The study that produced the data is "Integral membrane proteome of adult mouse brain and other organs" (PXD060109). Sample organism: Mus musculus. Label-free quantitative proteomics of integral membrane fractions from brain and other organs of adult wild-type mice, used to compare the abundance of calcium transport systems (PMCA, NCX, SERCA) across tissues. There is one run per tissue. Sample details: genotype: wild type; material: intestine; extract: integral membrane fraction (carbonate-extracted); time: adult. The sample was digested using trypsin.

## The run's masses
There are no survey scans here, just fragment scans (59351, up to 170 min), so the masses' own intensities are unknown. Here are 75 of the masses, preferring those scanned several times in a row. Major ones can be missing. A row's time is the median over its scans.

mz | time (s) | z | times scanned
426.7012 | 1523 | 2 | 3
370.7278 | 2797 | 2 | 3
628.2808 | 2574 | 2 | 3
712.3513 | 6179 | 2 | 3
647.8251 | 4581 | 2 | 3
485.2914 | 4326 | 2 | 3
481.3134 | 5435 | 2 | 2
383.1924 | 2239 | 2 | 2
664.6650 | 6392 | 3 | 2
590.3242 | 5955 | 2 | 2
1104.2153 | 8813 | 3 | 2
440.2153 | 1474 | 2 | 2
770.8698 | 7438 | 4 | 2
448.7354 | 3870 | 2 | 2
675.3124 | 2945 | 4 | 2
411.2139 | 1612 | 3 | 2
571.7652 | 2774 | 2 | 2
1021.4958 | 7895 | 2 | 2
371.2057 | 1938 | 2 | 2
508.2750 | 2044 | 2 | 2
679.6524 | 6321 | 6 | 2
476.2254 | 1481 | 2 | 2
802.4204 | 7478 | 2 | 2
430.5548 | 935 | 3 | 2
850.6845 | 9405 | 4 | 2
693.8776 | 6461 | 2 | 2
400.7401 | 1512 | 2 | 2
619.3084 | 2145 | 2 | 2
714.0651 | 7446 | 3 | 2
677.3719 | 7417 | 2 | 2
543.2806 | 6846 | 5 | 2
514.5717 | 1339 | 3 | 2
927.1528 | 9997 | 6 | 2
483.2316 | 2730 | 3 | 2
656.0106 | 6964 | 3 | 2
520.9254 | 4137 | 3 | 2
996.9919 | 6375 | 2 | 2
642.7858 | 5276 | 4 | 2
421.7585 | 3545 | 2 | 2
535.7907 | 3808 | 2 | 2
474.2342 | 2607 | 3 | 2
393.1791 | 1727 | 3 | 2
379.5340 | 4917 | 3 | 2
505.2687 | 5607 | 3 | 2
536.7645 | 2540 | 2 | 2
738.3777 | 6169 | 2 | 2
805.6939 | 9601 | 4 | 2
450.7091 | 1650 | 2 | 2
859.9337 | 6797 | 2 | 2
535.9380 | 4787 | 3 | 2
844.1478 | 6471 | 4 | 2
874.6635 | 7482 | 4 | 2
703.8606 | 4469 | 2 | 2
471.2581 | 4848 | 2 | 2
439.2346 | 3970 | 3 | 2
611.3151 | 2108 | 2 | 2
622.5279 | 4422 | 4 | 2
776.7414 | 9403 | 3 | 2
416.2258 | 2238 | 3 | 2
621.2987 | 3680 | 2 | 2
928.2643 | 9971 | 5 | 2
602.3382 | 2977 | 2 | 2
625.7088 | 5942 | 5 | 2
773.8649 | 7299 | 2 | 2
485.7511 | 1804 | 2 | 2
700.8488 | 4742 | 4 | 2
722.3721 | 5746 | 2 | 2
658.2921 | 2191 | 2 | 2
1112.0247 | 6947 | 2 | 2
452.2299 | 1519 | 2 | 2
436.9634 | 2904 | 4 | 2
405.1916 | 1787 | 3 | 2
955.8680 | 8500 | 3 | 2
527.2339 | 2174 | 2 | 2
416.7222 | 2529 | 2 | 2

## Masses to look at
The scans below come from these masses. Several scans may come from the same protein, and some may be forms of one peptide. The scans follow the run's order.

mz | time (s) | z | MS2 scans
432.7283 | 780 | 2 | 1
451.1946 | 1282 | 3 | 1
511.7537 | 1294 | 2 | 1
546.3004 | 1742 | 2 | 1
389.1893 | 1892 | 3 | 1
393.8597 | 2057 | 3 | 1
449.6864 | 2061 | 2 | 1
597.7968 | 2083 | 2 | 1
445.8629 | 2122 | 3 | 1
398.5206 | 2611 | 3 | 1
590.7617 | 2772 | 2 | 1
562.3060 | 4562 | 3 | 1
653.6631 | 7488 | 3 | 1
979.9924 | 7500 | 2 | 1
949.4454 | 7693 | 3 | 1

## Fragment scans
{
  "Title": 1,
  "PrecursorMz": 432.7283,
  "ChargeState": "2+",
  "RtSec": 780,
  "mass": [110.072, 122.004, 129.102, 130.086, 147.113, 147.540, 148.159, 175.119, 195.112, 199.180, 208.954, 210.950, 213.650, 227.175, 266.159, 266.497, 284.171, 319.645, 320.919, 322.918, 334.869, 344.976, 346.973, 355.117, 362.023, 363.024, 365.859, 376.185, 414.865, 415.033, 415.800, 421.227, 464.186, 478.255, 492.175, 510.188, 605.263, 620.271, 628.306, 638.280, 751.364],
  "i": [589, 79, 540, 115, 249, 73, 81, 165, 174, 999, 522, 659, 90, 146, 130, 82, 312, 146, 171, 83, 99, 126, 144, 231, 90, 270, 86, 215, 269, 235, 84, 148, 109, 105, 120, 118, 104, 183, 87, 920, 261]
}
Annotation: immonium H 110.072 | y1-H2O+ 129.102 | y1-NH3+ 130.086 | y1+ 147.113 | a2+ 199.180 | b2+ 227.175 | y2-H2O+ 266.159 | y2+ 284.171 | y5++ 319.645 | internal C(cam)GH 355.117 | y6++ 376.185 | y3+ 421.227 | y4+ 478.255 | internal C(cam)GHH 492.175 | y5+ 638.280 | y6+ 751.364
ID: LLC(cam)GHHK 99%
Source protein: Nuclear transcription factor, X-box binding-like 1 (Nfxl1, E9Q8I7)

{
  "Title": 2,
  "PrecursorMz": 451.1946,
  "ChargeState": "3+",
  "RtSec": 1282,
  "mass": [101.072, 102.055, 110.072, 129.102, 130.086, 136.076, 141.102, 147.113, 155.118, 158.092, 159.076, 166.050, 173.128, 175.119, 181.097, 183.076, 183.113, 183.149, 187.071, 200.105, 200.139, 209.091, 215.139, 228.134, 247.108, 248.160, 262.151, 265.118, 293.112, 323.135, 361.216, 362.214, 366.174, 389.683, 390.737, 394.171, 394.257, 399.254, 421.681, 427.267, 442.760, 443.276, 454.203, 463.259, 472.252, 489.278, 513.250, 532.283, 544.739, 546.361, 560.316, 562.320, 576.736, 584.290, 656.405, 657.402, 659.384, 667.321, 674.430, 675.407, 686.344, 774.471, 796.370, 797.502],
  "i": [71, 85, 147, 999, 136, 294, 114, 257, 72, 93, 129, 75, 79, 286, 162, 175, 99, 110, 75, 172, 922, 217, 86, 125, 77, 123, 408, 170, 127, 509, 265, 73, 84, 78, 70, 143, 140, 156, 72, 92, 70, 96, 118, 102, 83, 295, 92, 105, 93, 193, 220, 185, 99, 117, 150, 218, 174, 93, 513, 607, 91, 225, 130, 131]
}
Annotation: immonium Q 101.072 | immonium E 102.055 | immonium H 110.072 | immonium Y 136.076 | y1-NH3+ 158.092 | y1+ 175.119 | b2-NH3+ 183.076 | b2+ 200.105 | y2+ 262.151 | y7-H2O++ 421.681 | y4+ 513.250 | y9-CH4SO++ 544.739 | y9++ 576.736 | y5+ 584.290 | y7-CH4SO+ 796.370
ID: AQYEEM(ox)ANHSR 99%
Source protein: Keratin, type II cytoskeletal 7 (Krt7, Q9DCV7) (or a close relative)

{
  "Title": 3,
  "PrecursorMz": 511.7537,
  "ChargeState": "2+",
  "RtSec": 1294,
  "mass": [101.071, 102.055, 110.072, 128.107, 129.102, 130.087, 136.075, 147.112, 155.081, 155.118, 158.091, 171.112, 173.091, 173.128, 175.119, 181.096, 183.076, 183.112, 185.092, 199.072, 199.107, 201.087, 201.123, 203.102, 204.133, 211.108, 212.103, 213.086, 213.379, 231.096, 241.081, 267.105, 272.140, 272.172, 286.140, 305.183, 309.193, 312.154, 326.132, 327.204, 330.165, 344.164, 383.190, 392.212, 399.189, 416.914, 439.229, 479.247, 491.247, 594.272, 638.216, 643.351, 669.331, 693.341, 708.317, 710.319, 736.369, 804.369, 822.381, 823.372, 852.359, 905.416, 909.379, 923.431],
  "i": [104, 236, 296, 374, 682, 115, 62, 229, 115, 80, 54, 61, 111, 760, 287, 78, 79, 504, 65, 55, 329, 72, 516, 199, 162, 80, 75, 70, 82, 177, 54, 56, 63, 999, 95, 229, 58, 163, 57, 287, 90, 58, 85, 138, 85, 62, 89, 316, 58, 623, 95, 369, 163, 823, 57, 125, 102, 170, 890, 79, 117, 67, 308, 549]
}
Annotation: immonium E 102.055 | y1-H2O+ 129.102 | y1-NH3+ 130.087 | y1+ 147.112 | a2+ 173.128 | b2-H2O+ 183.112 | b2+ 201.123 | internal TE-CO 203.102 | y2+ 204.133 | internal TE-H2O 213.086 | internal TE 231.096 | y3+ 305.183 | b3-H2O+ 312.154 | b3+ 330.165 | y4+ 392.212 | y5+ 479.247 | y6+ 594.272 | y7+ 693.341 | y8-H2O+ 804.369 | y8+ 822.381 | y9-H2O+ 905.416 | y9+ 923.431
ID: VTEVDSSTGK 99%
Source protein: Nuclear transcription factor, X-box binding-like 1 (Nfxl1, E9Q8I7)

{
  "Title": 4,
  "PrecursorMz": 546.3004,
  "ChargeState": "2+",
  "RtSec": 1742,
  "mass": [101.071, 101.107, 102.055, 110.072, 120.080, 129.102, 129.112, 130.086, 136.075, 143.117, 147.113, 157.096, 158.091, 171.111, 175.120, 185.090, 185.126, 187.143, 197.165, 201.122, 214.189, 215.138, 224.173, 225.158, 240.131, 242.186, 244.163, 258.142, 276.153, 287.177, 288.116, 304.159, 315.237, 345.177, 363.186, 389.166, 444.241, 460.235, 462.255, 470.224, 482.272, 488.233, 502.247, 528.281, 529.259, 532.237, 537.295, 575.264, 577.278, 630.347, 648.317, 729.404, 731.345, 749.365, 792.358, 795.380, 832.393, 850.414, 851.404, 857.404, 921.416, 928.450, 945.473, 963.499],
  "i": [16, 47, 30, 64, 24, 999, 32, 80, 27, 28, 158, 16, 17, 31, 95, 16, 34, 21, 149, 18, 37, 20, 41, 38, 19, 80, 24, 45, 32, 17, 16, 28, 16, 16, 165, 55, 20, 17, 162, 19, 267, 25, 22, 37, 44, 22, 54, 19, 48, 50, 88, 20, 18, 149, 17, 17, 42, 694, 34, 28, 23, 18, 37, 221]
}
Annotation: a1+ 101.107 | immonium E 102.055 | y1-H2O+ 129.102 | y1-NH3+ 130.086 | y1+ 147.113 | internal IT-CO 187.143 | a2+ 214.189 | internal IT 215.138 | b2-H2O+ 224.173 | b2-NH3+ 225.158 | b2+ 242.186 | y2-H2O+ 258.142 | y2+ 276.153 | internal TAD 288.116 | a3+ 315.237 | y3-H2O+ 345.177 | y3+ 363.186 | internal TTAD 389.166 | y4-H2O+ 444.241 | y4+ 462.255 | prec-H2O++ 537.295 | y5+ 577.278 | b6+ 630.347 | y6+ 648.317 | b7+ 729.404 | y7-H2O+ 731.345 | y7+ 749.365 | y8-H2O+ 832.393 | y8+ 850.414 | b9-NH3+ 928.450 | b9+ 945.473 | y9+ 963.499
ID: KITTADVSEK 99%
Source protein: Nuclear transcription factor, X-box binding-like 1 (Nfxl1, E9Q8I7)

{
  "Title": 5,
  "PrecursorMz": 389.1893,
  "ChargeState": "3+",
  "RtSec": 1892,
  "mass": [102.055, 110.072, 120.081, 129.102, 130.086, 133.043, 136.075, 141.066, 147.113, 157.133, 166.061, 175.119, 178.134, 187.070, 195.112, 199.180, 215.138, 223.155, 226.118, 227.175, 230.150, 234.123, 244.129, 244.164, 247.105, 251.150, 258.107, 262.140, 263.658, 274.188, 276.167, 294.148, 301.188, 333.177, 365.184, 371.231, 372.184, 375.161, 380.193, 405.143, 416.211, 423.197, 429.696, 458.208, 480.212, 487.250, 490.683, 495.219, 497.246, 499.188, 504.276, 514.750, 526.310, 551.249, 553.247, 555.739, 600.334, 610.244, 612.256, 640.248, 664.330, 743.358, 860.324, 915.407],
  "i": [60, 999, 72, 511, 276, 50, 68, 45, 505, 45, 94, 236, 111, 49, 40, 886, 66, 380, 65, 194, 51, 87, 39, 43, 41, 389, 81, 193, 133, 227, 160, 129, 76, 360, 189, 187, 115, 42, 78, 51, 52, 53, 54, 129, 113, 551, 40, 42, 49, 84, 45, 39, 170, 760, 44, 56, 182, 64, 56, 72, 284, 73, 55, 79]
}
Annotation: immonium H 110.072 | immonium C(cam) 133.043 | y1+ 175.119 | a2+ 223.155 | b2+ 251.150 | y4++ 263.658 | y2+ 276.167 | y6++ 372.184 | b4+ 423.197 | y7++ 429.696 | y8++ 458.208 | b5+ 480.212 | y9++ 514.750 | y4+ 526.310 | a6+ 612.256 | b6+ 640.248 | y6+ 743.358 | y8+ 915.407
ID: HIGDGC(cam)HLTR 99%
Source protein: Thiol S-methyltransferase TMT1B (Tmt1b, Q9DD20)
Likely interfering peptide: LHEDDKEQDIADK, 4+, precursor 389.69. Ions: y1+ 147.113 | y2+ 262.140 | y3+ 333.177 | b3+ 380.193 | b4+ 495.219 | b5+ 610.244

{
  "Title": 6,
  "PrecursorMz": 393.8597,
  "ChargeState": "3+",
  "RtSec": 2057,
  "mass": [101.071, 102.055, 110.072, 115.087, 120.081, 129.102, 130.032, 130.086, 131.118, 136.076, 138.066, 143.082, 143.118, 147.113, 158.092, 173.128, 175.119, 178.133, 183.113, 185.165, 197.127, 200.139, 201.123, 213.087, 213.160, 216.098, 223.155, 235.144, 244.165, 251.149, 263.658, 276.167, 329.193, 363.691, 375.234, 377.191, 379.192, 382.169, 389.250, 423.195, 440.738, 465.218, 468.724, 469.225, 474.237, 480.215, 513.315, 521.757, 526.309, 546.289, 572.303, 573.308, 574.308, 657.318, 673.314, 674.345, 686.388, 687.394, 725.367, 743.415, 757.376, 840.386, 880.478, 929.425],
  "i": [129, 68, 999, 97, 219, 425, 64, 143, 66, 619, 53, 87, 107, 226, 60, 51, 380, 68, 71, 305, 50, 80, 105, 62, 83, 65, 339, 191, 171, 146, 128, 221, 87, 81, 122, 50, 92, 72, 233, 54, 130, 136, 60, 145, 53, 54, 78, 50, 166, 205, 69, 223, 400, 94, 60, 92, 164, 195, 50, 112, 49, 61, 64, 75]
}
Relative to scan 5, this peptide measures about 14.01 Da heavier. Recurring here: scan 5's b2+, b4+, b5+, y1+, y2+, y4+ and y4++. Shifted by that mass, divided by the ion's charge: scan 5's y6+ to 757.376, y6++ to 379.192, y8+ to 929.425, y8++ to 465.218, y9++ to 521.757.
Annotation: immonium H 110.072 | y1-NH3+ 158.092 | y1+ 175.119 | a2+ 223.155 | b2+ 251.149 | y4++ 263.658 | y2+ 276.167 | y6++ 379.192 | y3+ 389.250 | b4+ 423.195 | y8++ 465.218 | b5+ 480.215 | y9++ 521.757 | y4+ 526.309 | y6+ 757.376 | y8+ 929.425
ID: HIGDGC(pam)HLTR 90%
Source protein: Thiol S-methyltransferase TMT1B (Tmt1b, Q9DD20)

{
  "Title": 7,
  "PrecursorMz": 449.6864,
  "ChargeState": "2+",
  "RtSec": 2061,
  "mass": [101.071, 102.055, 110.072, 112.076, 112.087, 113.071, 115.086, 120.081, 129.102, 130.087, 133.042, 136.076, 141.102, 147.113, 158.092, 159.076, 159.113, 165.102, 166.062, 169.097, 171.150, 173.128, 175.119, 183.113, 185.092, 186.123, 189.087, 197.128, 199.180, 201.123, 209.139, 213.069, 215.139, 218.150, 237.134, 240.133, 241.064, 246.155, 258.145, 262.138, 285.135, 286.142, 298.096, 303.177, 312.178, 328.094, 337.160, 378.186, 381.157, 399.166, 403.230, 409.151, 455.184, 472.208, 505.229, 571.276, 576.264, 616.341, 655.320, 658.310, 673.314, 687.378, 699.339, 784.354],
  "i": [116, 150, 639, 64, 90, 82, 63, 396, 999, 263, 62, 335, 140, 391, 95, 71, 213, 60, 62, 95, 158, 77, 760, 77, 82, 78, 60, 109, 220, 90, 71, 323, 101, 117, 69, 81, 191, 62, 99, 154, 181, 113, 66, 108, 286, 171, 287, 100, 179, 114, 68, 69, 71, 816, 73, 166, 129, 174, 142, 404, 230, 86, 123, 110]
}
Annotation: immonium H 110.072 | immonium R-NH3 112.087 | immonium C(cam) 133.042 | y1-NH3+ 158.092 | y1+ 175.119 | a2+ 213.069 | b2+ 241.064 | y4++ 286.142 | y2+ 312.178 | b3+ 328.094 | y6++ 378.186 | b4-H2O+ 409.151 | y3-NH3+ 455.184 | y3+ 472.208 | y4+ 571.276 | y5+ 658.310
ID: C(pyrocam)PSVC(cam)HR 90%
Source protein: Nuclear transcription factor, X-box binding-like 1 (Nfxl1, E9Q8I7)

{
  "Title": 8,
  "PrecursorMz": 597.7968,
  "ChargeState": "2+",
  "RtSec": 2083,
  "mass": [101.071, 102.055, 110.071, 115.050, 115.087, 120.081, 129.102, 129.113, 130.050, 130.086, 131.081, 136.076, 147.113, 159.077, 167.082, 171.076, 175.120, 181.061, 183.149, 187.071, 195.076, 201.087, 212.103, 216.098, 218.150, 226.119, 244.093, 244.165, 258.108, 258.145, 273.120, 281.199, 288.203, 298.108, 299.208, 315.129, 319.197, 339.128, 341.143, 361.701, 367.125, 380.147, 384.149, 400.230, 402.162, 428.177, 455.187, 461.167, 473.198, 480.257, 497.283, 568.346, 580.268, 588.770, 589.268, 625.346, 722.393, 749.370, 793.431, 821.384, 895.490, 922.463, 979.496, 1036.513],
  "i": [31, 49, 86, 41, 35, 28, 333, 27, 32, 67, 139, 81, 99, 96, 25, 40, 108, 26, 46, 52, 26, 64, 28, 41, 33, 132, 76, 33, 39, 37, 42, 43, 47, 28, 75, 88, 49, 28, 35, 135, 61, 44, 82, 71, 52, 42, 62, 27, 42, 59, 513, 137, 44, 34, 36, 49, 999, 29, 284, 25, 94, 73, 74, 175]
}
Annotation: immonium Q 101.071 | immonium E 102.055 | internal GG 115.050 | immonium R 129.113 | a2+ 131.081 | b2+ 159.077 | y1+ 175.120 | internal GE 187.071 | internal EA 201.087 | b3+ 216.098 | internal PQ 226.119 | internal GGE 244.093 | internal GEA 258.108 | b4+ 273.120 | internal AGGE 315.129 | y7++ 361.701 | b5-H2O+ 384.149 | y4+ 400.230 | b5+ 402.162 | b6-H2O+ 455.187 | b6+ 473.198 | y5-NH3+ 480.257 | y5+ 497.283 | y6+ 625.346 | y7+ 722.393 | y8+ 793.431 | y10+ 979.496 | y11+ 1036.513
ID: SAGGEAPQPPGAR 99%
Source protein: Nuclear transcription factor, X-box binding-like 1 (Nfxl1, E9Q8I7)

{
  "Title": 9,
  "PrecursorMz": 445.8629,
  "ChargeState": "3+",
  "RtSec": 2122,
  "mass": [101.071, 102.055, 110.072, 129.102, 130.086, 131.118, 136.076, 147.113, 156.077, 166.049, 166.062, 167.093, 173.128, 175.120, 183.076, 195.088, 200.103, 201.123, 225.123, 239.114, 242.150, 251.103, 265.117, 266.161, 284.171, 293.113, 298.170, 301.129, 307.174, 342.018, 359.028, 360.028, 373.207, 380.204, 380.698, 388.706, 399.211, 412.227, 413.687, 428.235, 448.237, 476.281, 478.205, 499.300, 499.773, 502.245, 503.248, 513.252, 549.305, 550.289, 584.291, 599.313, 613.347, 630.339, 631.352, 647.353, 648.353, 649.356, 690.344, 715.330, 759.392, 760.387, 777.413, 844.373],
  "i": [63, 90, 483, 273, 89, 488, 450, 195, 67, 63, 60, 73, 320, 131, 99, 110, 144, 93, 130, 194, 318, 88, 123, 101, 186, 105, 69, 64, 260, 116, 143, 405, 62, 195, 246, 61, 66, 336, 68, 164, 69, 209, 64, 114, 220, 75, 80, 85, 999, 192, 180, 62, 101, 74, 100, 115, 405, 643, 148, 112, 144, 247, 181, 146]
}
Against scan 2, this peptide measures about 16.00 Da lighter. Recurring here: scan 2's b2+, y1+, y4+ and y5+.
Annotation: immonium Q 101.071 | immonium E 102.055 | immonium H 110.072 | immonium Y 136.076 | y1+ 175.120 | b2-NH3+ 183.076 | b2+ 200.103 | y3+ 399.211 | y7-H2O++ 413.687 | y8-H2O++ 478.205 | y4+ 513.252 | y5+ 584.291 | y6+ 715.330 | y7+ 844.373
ID: AQYEEMANHSR 99%
Source protein: Keratin, type II cytoskeletal 7 (Krt7, Q9DCV7) (or a close relative)

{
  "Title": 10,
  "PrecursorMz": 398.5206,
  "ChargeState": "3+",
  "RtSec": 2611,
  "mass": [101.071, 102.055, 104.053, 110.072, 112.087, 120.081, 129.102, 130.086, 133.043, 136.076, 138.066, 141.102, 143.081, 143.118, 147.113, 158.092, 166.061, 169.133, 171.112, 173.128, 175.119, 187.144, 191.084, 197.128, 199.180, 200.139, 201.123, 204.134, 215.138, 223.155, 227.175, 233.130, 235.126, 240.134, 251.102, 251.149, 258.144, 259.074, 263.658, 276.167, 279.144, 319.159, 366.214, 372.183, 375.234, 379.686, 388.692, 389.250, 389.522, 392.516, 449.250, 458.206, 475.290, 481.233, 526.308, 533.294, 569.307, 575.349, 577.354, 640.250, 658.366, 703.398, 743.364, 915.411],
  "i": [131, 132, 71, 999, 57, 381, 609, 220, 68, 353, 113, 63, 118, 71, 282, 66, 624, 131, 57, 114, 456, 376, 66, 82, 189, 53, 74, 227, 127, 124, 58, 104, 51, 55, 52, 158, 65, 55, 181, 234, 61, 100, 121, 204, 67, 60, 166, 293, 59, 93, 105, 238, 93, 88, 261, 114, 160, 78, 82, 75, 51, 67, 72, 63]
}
Relative to scan 5, this peptide measures about 27.99 Da heavier. The peaks in common include that scan's y1+, y2+, y4+, y4++, y6+, y6++, y8+ and y8++. Shifted by that mass: that scan's b2+ to 279.144.
Annotation: immonium H 110.072 | immonium R-NH3 112.087 | immonium C(cam) 133.043 | a1+ 138.066 | internal IG-CO 143.118 | y1-NH3+ 158.092 | b1+ 166.061 | internal IG 171.112 | y1+ 175.119 | internal LT-CO 187.144 | internal LT-H2O 197.128 | internal LT 215.138 | a2+ 251.149 | y4++ 263.658 | y2+ 276.167 | b2+ 279.144 | y6++ 372.183 | y3+ 389.250 | prec-H2O+++ 392.516 | y8++ 458.206 | y4+ 526.308 | y6+ 743.364 | y8+ 915.411
ID: (fo)-HIGDGC(cam)HLTR 85%; else other 15%
Source protein: Thiol S-methyltransferase TMT1B (Tmt1b, Q9DD20)

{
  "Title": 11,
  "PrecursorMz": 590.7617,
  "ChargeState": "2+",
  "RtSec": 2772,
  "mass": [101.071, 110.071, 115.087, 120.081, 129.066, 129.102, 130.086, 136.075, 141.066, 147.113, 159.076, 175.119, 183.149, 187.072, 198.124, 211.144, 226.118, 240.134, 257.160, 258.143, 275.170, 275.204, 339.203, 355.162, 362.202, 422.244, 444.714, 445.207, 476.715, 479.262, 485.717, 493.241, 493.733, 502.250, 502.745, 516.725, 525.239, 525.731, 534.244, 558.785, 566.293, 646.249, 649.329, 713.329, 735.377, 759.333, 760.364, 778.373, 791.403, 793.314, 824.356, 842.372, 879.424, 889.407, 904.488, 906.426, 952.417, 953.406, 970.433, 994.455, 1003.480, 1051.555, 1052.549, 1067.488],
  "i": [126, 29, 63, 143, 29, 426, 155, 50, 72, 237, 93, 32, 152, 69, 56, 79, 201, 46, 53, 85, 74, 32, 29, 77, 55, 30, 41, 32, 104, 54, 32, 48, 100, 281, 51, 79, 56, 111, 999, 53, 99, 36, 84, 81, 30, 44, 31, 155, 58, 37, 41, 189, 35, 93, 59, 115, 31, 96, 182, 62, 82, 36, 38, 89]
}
Annotation: immonium Q 101.071 | y1-H2O+ 129.102 | y1-NH3+ 130.086 | y1+ 147.113 | a2+ 159.076 | b2+ 187.072 | y2-H2O+ 257.160 | y2-NH3+ 258.143 | y2+ 275.170 | y3+ 362.202 | y4+ 493.241 | y6+ 735.377 | y8+ 879.424 | y9+ 994.455
ID: GEDGSELMSQK 90%
Source protein: Nuclear transcription factor, X-box binding-like 1 (Nfxl1, E9Q8I7)
Likely interfering peptide: LPQEM(ox)SGFQK, 2+, precursor 590.79. Ions: b2+ 211.144 | b3+ 339.203 | y4+ 479.262 | y5+ 566.293 | y6+ 713.329 | b7+ 759.333 | y7+ 842.372 | y8+ 970.433 | y9+ 1067.488

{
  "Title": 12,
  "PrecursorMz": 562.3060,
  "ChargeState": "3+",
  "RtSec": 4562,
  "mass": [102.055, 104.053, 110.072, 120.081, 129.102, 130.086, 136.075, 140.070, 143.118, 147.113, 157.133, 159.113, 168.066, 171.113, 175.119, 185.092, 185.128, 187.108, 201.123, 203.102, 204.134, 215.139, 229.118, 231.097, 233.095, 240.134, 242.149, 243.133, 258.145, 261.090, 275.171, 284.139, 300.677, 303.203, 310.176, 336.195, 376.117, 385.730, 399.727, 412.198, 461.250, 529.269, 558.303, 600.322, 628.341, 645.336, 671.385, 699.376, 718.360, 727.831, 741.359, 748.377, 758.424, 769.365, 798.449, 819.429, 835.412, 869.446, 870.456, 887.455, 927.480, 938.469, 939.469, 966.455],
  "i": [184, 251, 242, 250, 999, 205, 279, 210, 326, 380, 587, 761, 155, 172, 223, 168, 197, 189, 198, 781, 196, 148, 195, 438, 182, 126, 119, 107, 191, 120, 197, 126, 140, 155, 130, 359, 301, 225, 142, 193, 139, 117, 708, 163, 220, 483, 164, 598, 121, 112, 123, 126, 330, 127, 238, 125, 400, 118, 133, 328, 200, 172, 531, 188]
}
Annotation: immonium E 102.055 | y1-H2O+ 129.102 | y1-NH3+ 130.086 | y1+ 147.113 | y2-NH3+ 258.145 | y2+ 275.171 | b7++ 399.727 | internal PWQ 412.198 | y3+ 461.250 | b4+ 529.269 | y4+ 558.303 | b5+ 628.341 | y5+ 645.336 | a6+ 671.385 | b6+ 699.376 | y6+ 758.424 | b7+ 798.449 | y7-H2O+ 869.446 | y7+ 887.455 | b8+ 927.480
ID: KRDEVAVELSPWQK 99%
Source protein: Nuclear transcription factor, X-box binding-like 1 (Nfxl1, E9Q8I7)

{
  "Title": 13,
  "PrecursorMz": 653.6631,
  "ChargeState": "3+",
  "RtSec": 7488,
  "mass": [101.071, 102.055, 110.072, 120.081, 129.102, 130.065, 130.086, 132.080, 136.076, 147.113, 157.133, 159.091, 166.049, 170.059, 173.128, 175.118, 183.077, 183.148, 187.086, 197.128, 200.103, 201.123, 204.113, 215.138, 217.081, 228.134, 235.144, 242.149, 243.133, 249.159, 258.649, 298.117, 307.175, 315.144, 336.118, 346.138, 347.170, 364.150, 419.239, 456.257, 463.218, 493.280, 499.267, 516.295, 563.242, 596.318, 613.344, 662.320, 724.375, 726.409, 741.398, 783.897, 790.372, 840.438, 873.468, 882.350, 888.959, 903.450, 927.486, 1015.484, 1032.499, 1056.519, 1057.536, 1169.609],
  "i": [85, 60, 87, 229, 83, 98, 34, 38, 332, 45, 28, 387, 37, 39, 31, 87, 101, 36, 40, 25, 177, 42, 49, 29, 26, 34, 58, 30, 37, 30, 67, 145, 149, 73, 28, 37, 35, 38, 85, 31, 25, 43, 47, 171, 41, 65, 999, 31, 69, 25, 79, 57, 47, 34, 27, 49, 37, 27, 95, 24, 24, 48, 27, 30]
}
Annotation: immonium Q 101.071 | immonium E 102.055 | immonium F 120.081 | immonium W 159.091 | y1+ 175.118 | b2-NH3+ 183.077 | b2+ 200.103 | internal LE-CO 215.138 | internal SE 217.081 | internal VQ 228.134 | internal QL 242.149 | internal LE 243.133 | y4++ 258.649 | y5++ 307.175 | internal WQ 315.144 | internal FSE-H2O 346.138 | b3+ 347.170 | internal FSE 364.150 | y3+ 419.239 | internal FSEV 463.218 | y4-NH3+ 499.267 | y4+ 516.295 | b5+ 563.242 | y5-NH3+ 596.318 | y5+ 613.344 | b6+ 662.320 | y6-NH3+ 724.375 | y6+ 741.398 | b7+ 790.372 | b8+ 903.450 | y7+ 927.486 | b9-NH3+ 1015.484 | b9+ 1032.499 | y8+ 1056.519 | y9+ 1169.609
ID: AQFSEVQLEWQPPPFR 99%
Source protein: Thiol S-methyltransferase TMT1B (Tmt1b, Q9DD20)

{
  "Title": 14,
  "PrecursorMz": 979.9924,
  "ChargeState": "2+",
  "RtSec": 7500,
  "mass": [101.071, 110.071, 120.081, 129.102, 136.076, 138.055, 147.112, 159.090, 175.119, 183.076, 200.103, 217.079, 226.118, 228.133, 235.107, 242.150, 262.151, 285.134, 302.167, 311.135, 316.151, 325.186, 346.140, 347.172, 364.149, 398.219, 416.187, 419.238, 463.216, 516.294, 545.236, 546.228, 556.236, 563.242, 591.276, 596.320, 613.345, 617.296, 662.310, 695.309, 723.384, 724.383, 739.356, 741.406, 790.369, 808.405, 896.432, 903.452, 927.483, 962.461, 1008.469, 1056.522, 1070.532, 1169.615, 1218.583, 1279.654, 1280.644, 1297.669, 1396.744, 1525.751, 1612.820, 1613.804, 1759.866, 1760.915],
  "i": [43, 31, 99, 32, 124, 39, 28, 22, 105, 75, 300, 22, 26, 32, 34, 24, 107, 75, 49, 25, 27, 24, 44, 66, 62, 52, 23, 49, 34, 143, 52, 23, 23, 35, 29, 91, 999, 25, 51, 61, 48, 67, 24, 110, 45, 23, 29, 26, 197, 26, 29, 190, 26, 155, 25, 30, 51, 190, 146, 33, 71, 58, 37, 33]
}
The same neutral mass as scan 13, in a different charge state and at about the same time. Recurring here: scan 13's y1+, y3+, y4+, y5+, y6+, y7+, y8+ and y9+.
Annotation: immonium Q 101.071 | immonium F 120.081 | immonium W 159.090 | y1+ 175.119 | b2-NH3+ 183.076 | b2+ 200.103 | internal QP 226.118 | internal VQ 228.133 | internal FS 235.107 | internal QL 242.150 | internal SEV 316.151 | internal FSE-H2O 346.140 | b3+ 347.172 | internal FSE 364.149 | b4-H2O+ 416.187 | y3+ 419.238 | internal FSEV 463.216 | y4+ 516.294 | b5-H2O+ 545.236 | b5-NH3+ 546.228 | b5+ 563.242 | y5-NH3+ 596.320 | y5+ 613.345 | b6+ 662.310 | y6-NH3+ 724.383 | y6+ 741.406 | b7+ 790.369 | b8+ 903.452 | y7+ 927.483 | y8+ 1056.522 | y9+ 1169.615 | b10+ 1218.583 | y10-H2O+ 1279.654 | y10-NH3+ 1280.644 | y10+ 1297.669 | y11+ 1396.744 | y12+ 1525.751 | y13+ 1612.820 | y14+ 1759.866
ID: AQFSEVQLEWQPPPFR 99%
Source protein: Thiol S-methyltransferase TMT1B (Tmt1b, Q9DD20)

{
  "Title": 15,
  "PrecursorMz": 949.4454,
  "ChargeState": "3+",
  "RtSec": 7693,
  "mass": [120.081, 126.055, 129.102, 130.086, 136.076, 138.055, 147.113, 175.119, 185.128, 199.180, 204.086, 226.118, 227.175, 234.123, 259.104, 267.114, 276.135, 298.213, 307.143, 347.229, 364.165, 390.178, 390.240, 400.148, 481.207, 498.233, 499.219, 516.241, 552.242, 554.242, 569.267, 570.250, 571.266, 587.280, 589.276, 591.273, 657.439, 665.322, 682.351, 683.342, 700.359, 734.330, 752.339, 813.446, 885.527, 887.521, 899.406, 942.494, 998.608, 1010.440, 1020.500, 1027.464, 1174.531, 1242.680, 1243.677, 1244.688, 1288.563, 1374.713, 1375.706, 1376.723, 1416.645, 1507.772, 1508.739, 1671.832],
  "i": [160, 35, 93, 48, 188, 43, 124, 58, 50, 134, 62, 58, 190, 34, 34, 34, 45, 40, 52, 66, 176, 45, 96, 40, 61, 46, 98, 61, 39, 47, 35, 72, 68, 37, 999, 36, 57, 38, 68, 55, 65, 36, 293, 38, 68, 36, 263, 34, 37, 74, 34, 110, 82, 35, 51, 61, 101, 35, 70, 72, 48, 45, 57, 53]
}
Annotation: immonium F 120.081 | y1-H2O+ 129.102 | y1-NH3+ 130.086 | immonium Y 136.076 | y1+ 147.113 | internal AL 185.128 | internal LL-CO 199.180 | internal PQ 226.118 | internal LL 227.175 | internal SGN 259.104 | internal FQ 276.135 | internal ALL 298.213 | y2+ 307.143 | y3+ 364.165 | internal NFQ 390.178 | b5-NH3+ 400.148 | b6-H2O+ 498.233 | b6-NH3+ 499.219 | b6+ 516.241 | b7-H2O+ 569.267 | b7-NH3+ 570.250 | b7+ 587.280 | y5+ 589.276 | b8-H2O+ 682.351 | b8-NH3+ 683.342 | b8+ 700.359 | y6+ 752.339 | b9+ 813.446 | y7+ 899.406 | b10+ 942.494 | y8-NH3+ 1010.440 | y8+ 1027.464 | y9+ 1174.531 | y10+ 1288.563 | y12+ 1416.645
ID: GTSGNVALLELGC(cam)GTGANFQFYPQGC(cam)K 99%
Source protein: Thiol S-methyltransferase TMT1B (Tmt1b, Q9DD20)

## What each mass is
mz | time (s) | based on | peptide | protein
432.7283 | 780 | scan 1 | LLC(cam)GHHK | Nfxl1
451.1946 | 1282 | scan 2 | AQYEEM(ox)ANHSR | Krt7 (or a close relative)
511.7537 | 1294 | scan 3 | VTEVDSSTGK | Nfxl1
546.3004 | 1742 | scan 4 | KITTADVSEK | Nfxl1
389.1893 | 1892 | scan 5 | HIGDGC(cam)HLTR | Tmt1b
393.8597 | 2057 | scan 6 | HIGDGC(pam)HLTR | Tmt1b
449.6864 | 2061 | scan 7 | C(pyrocam)PSVC(cam)HR | Nfxl1
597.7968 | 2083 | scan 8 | SAGGEAPQPPGAR | Nfxl1
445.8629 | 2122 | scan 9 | AQYEEMANHSR | Krt7 (or a close relative)
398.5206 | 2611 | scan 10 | (fo)-HIGDGC(cam)HLTR | Tmt1b
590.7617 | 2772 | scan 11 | GEDGSELMSQK | Nfxl1
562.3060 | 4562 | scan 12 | KRDEVAVELSPWQK | Nfxl1
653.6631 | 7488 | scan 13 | AQFSEVQLEWQPPPFR | Tmt1b
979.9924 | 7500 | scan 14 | AQFSEVQLEWQPPPFR | Tmt1b
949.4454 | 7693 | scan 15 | GTSGNVALLELGC(cam)GTGANFQFYPQGC(cam)K | Tmt1b

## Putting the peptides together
- Scans 1, 3, 4, 7, 8, 11 and 12: 7 peptides of Nuclear transcription factor, X-box binding-like 1 (Nfxl1, E9Q8I7). These scans cover residues 67-90, 323-329, 515-521, 689-698, 757-766 and 880-893 of its 918 residues.
- Scans 5, 6, 10, 13, 14 and 15: 3 peptides of Thiol S-methyltransferase TMT1B (Tmt1b, Q9DD20). These scans cover residues 67-93, 197-206 and 215-230 of its 244 residues.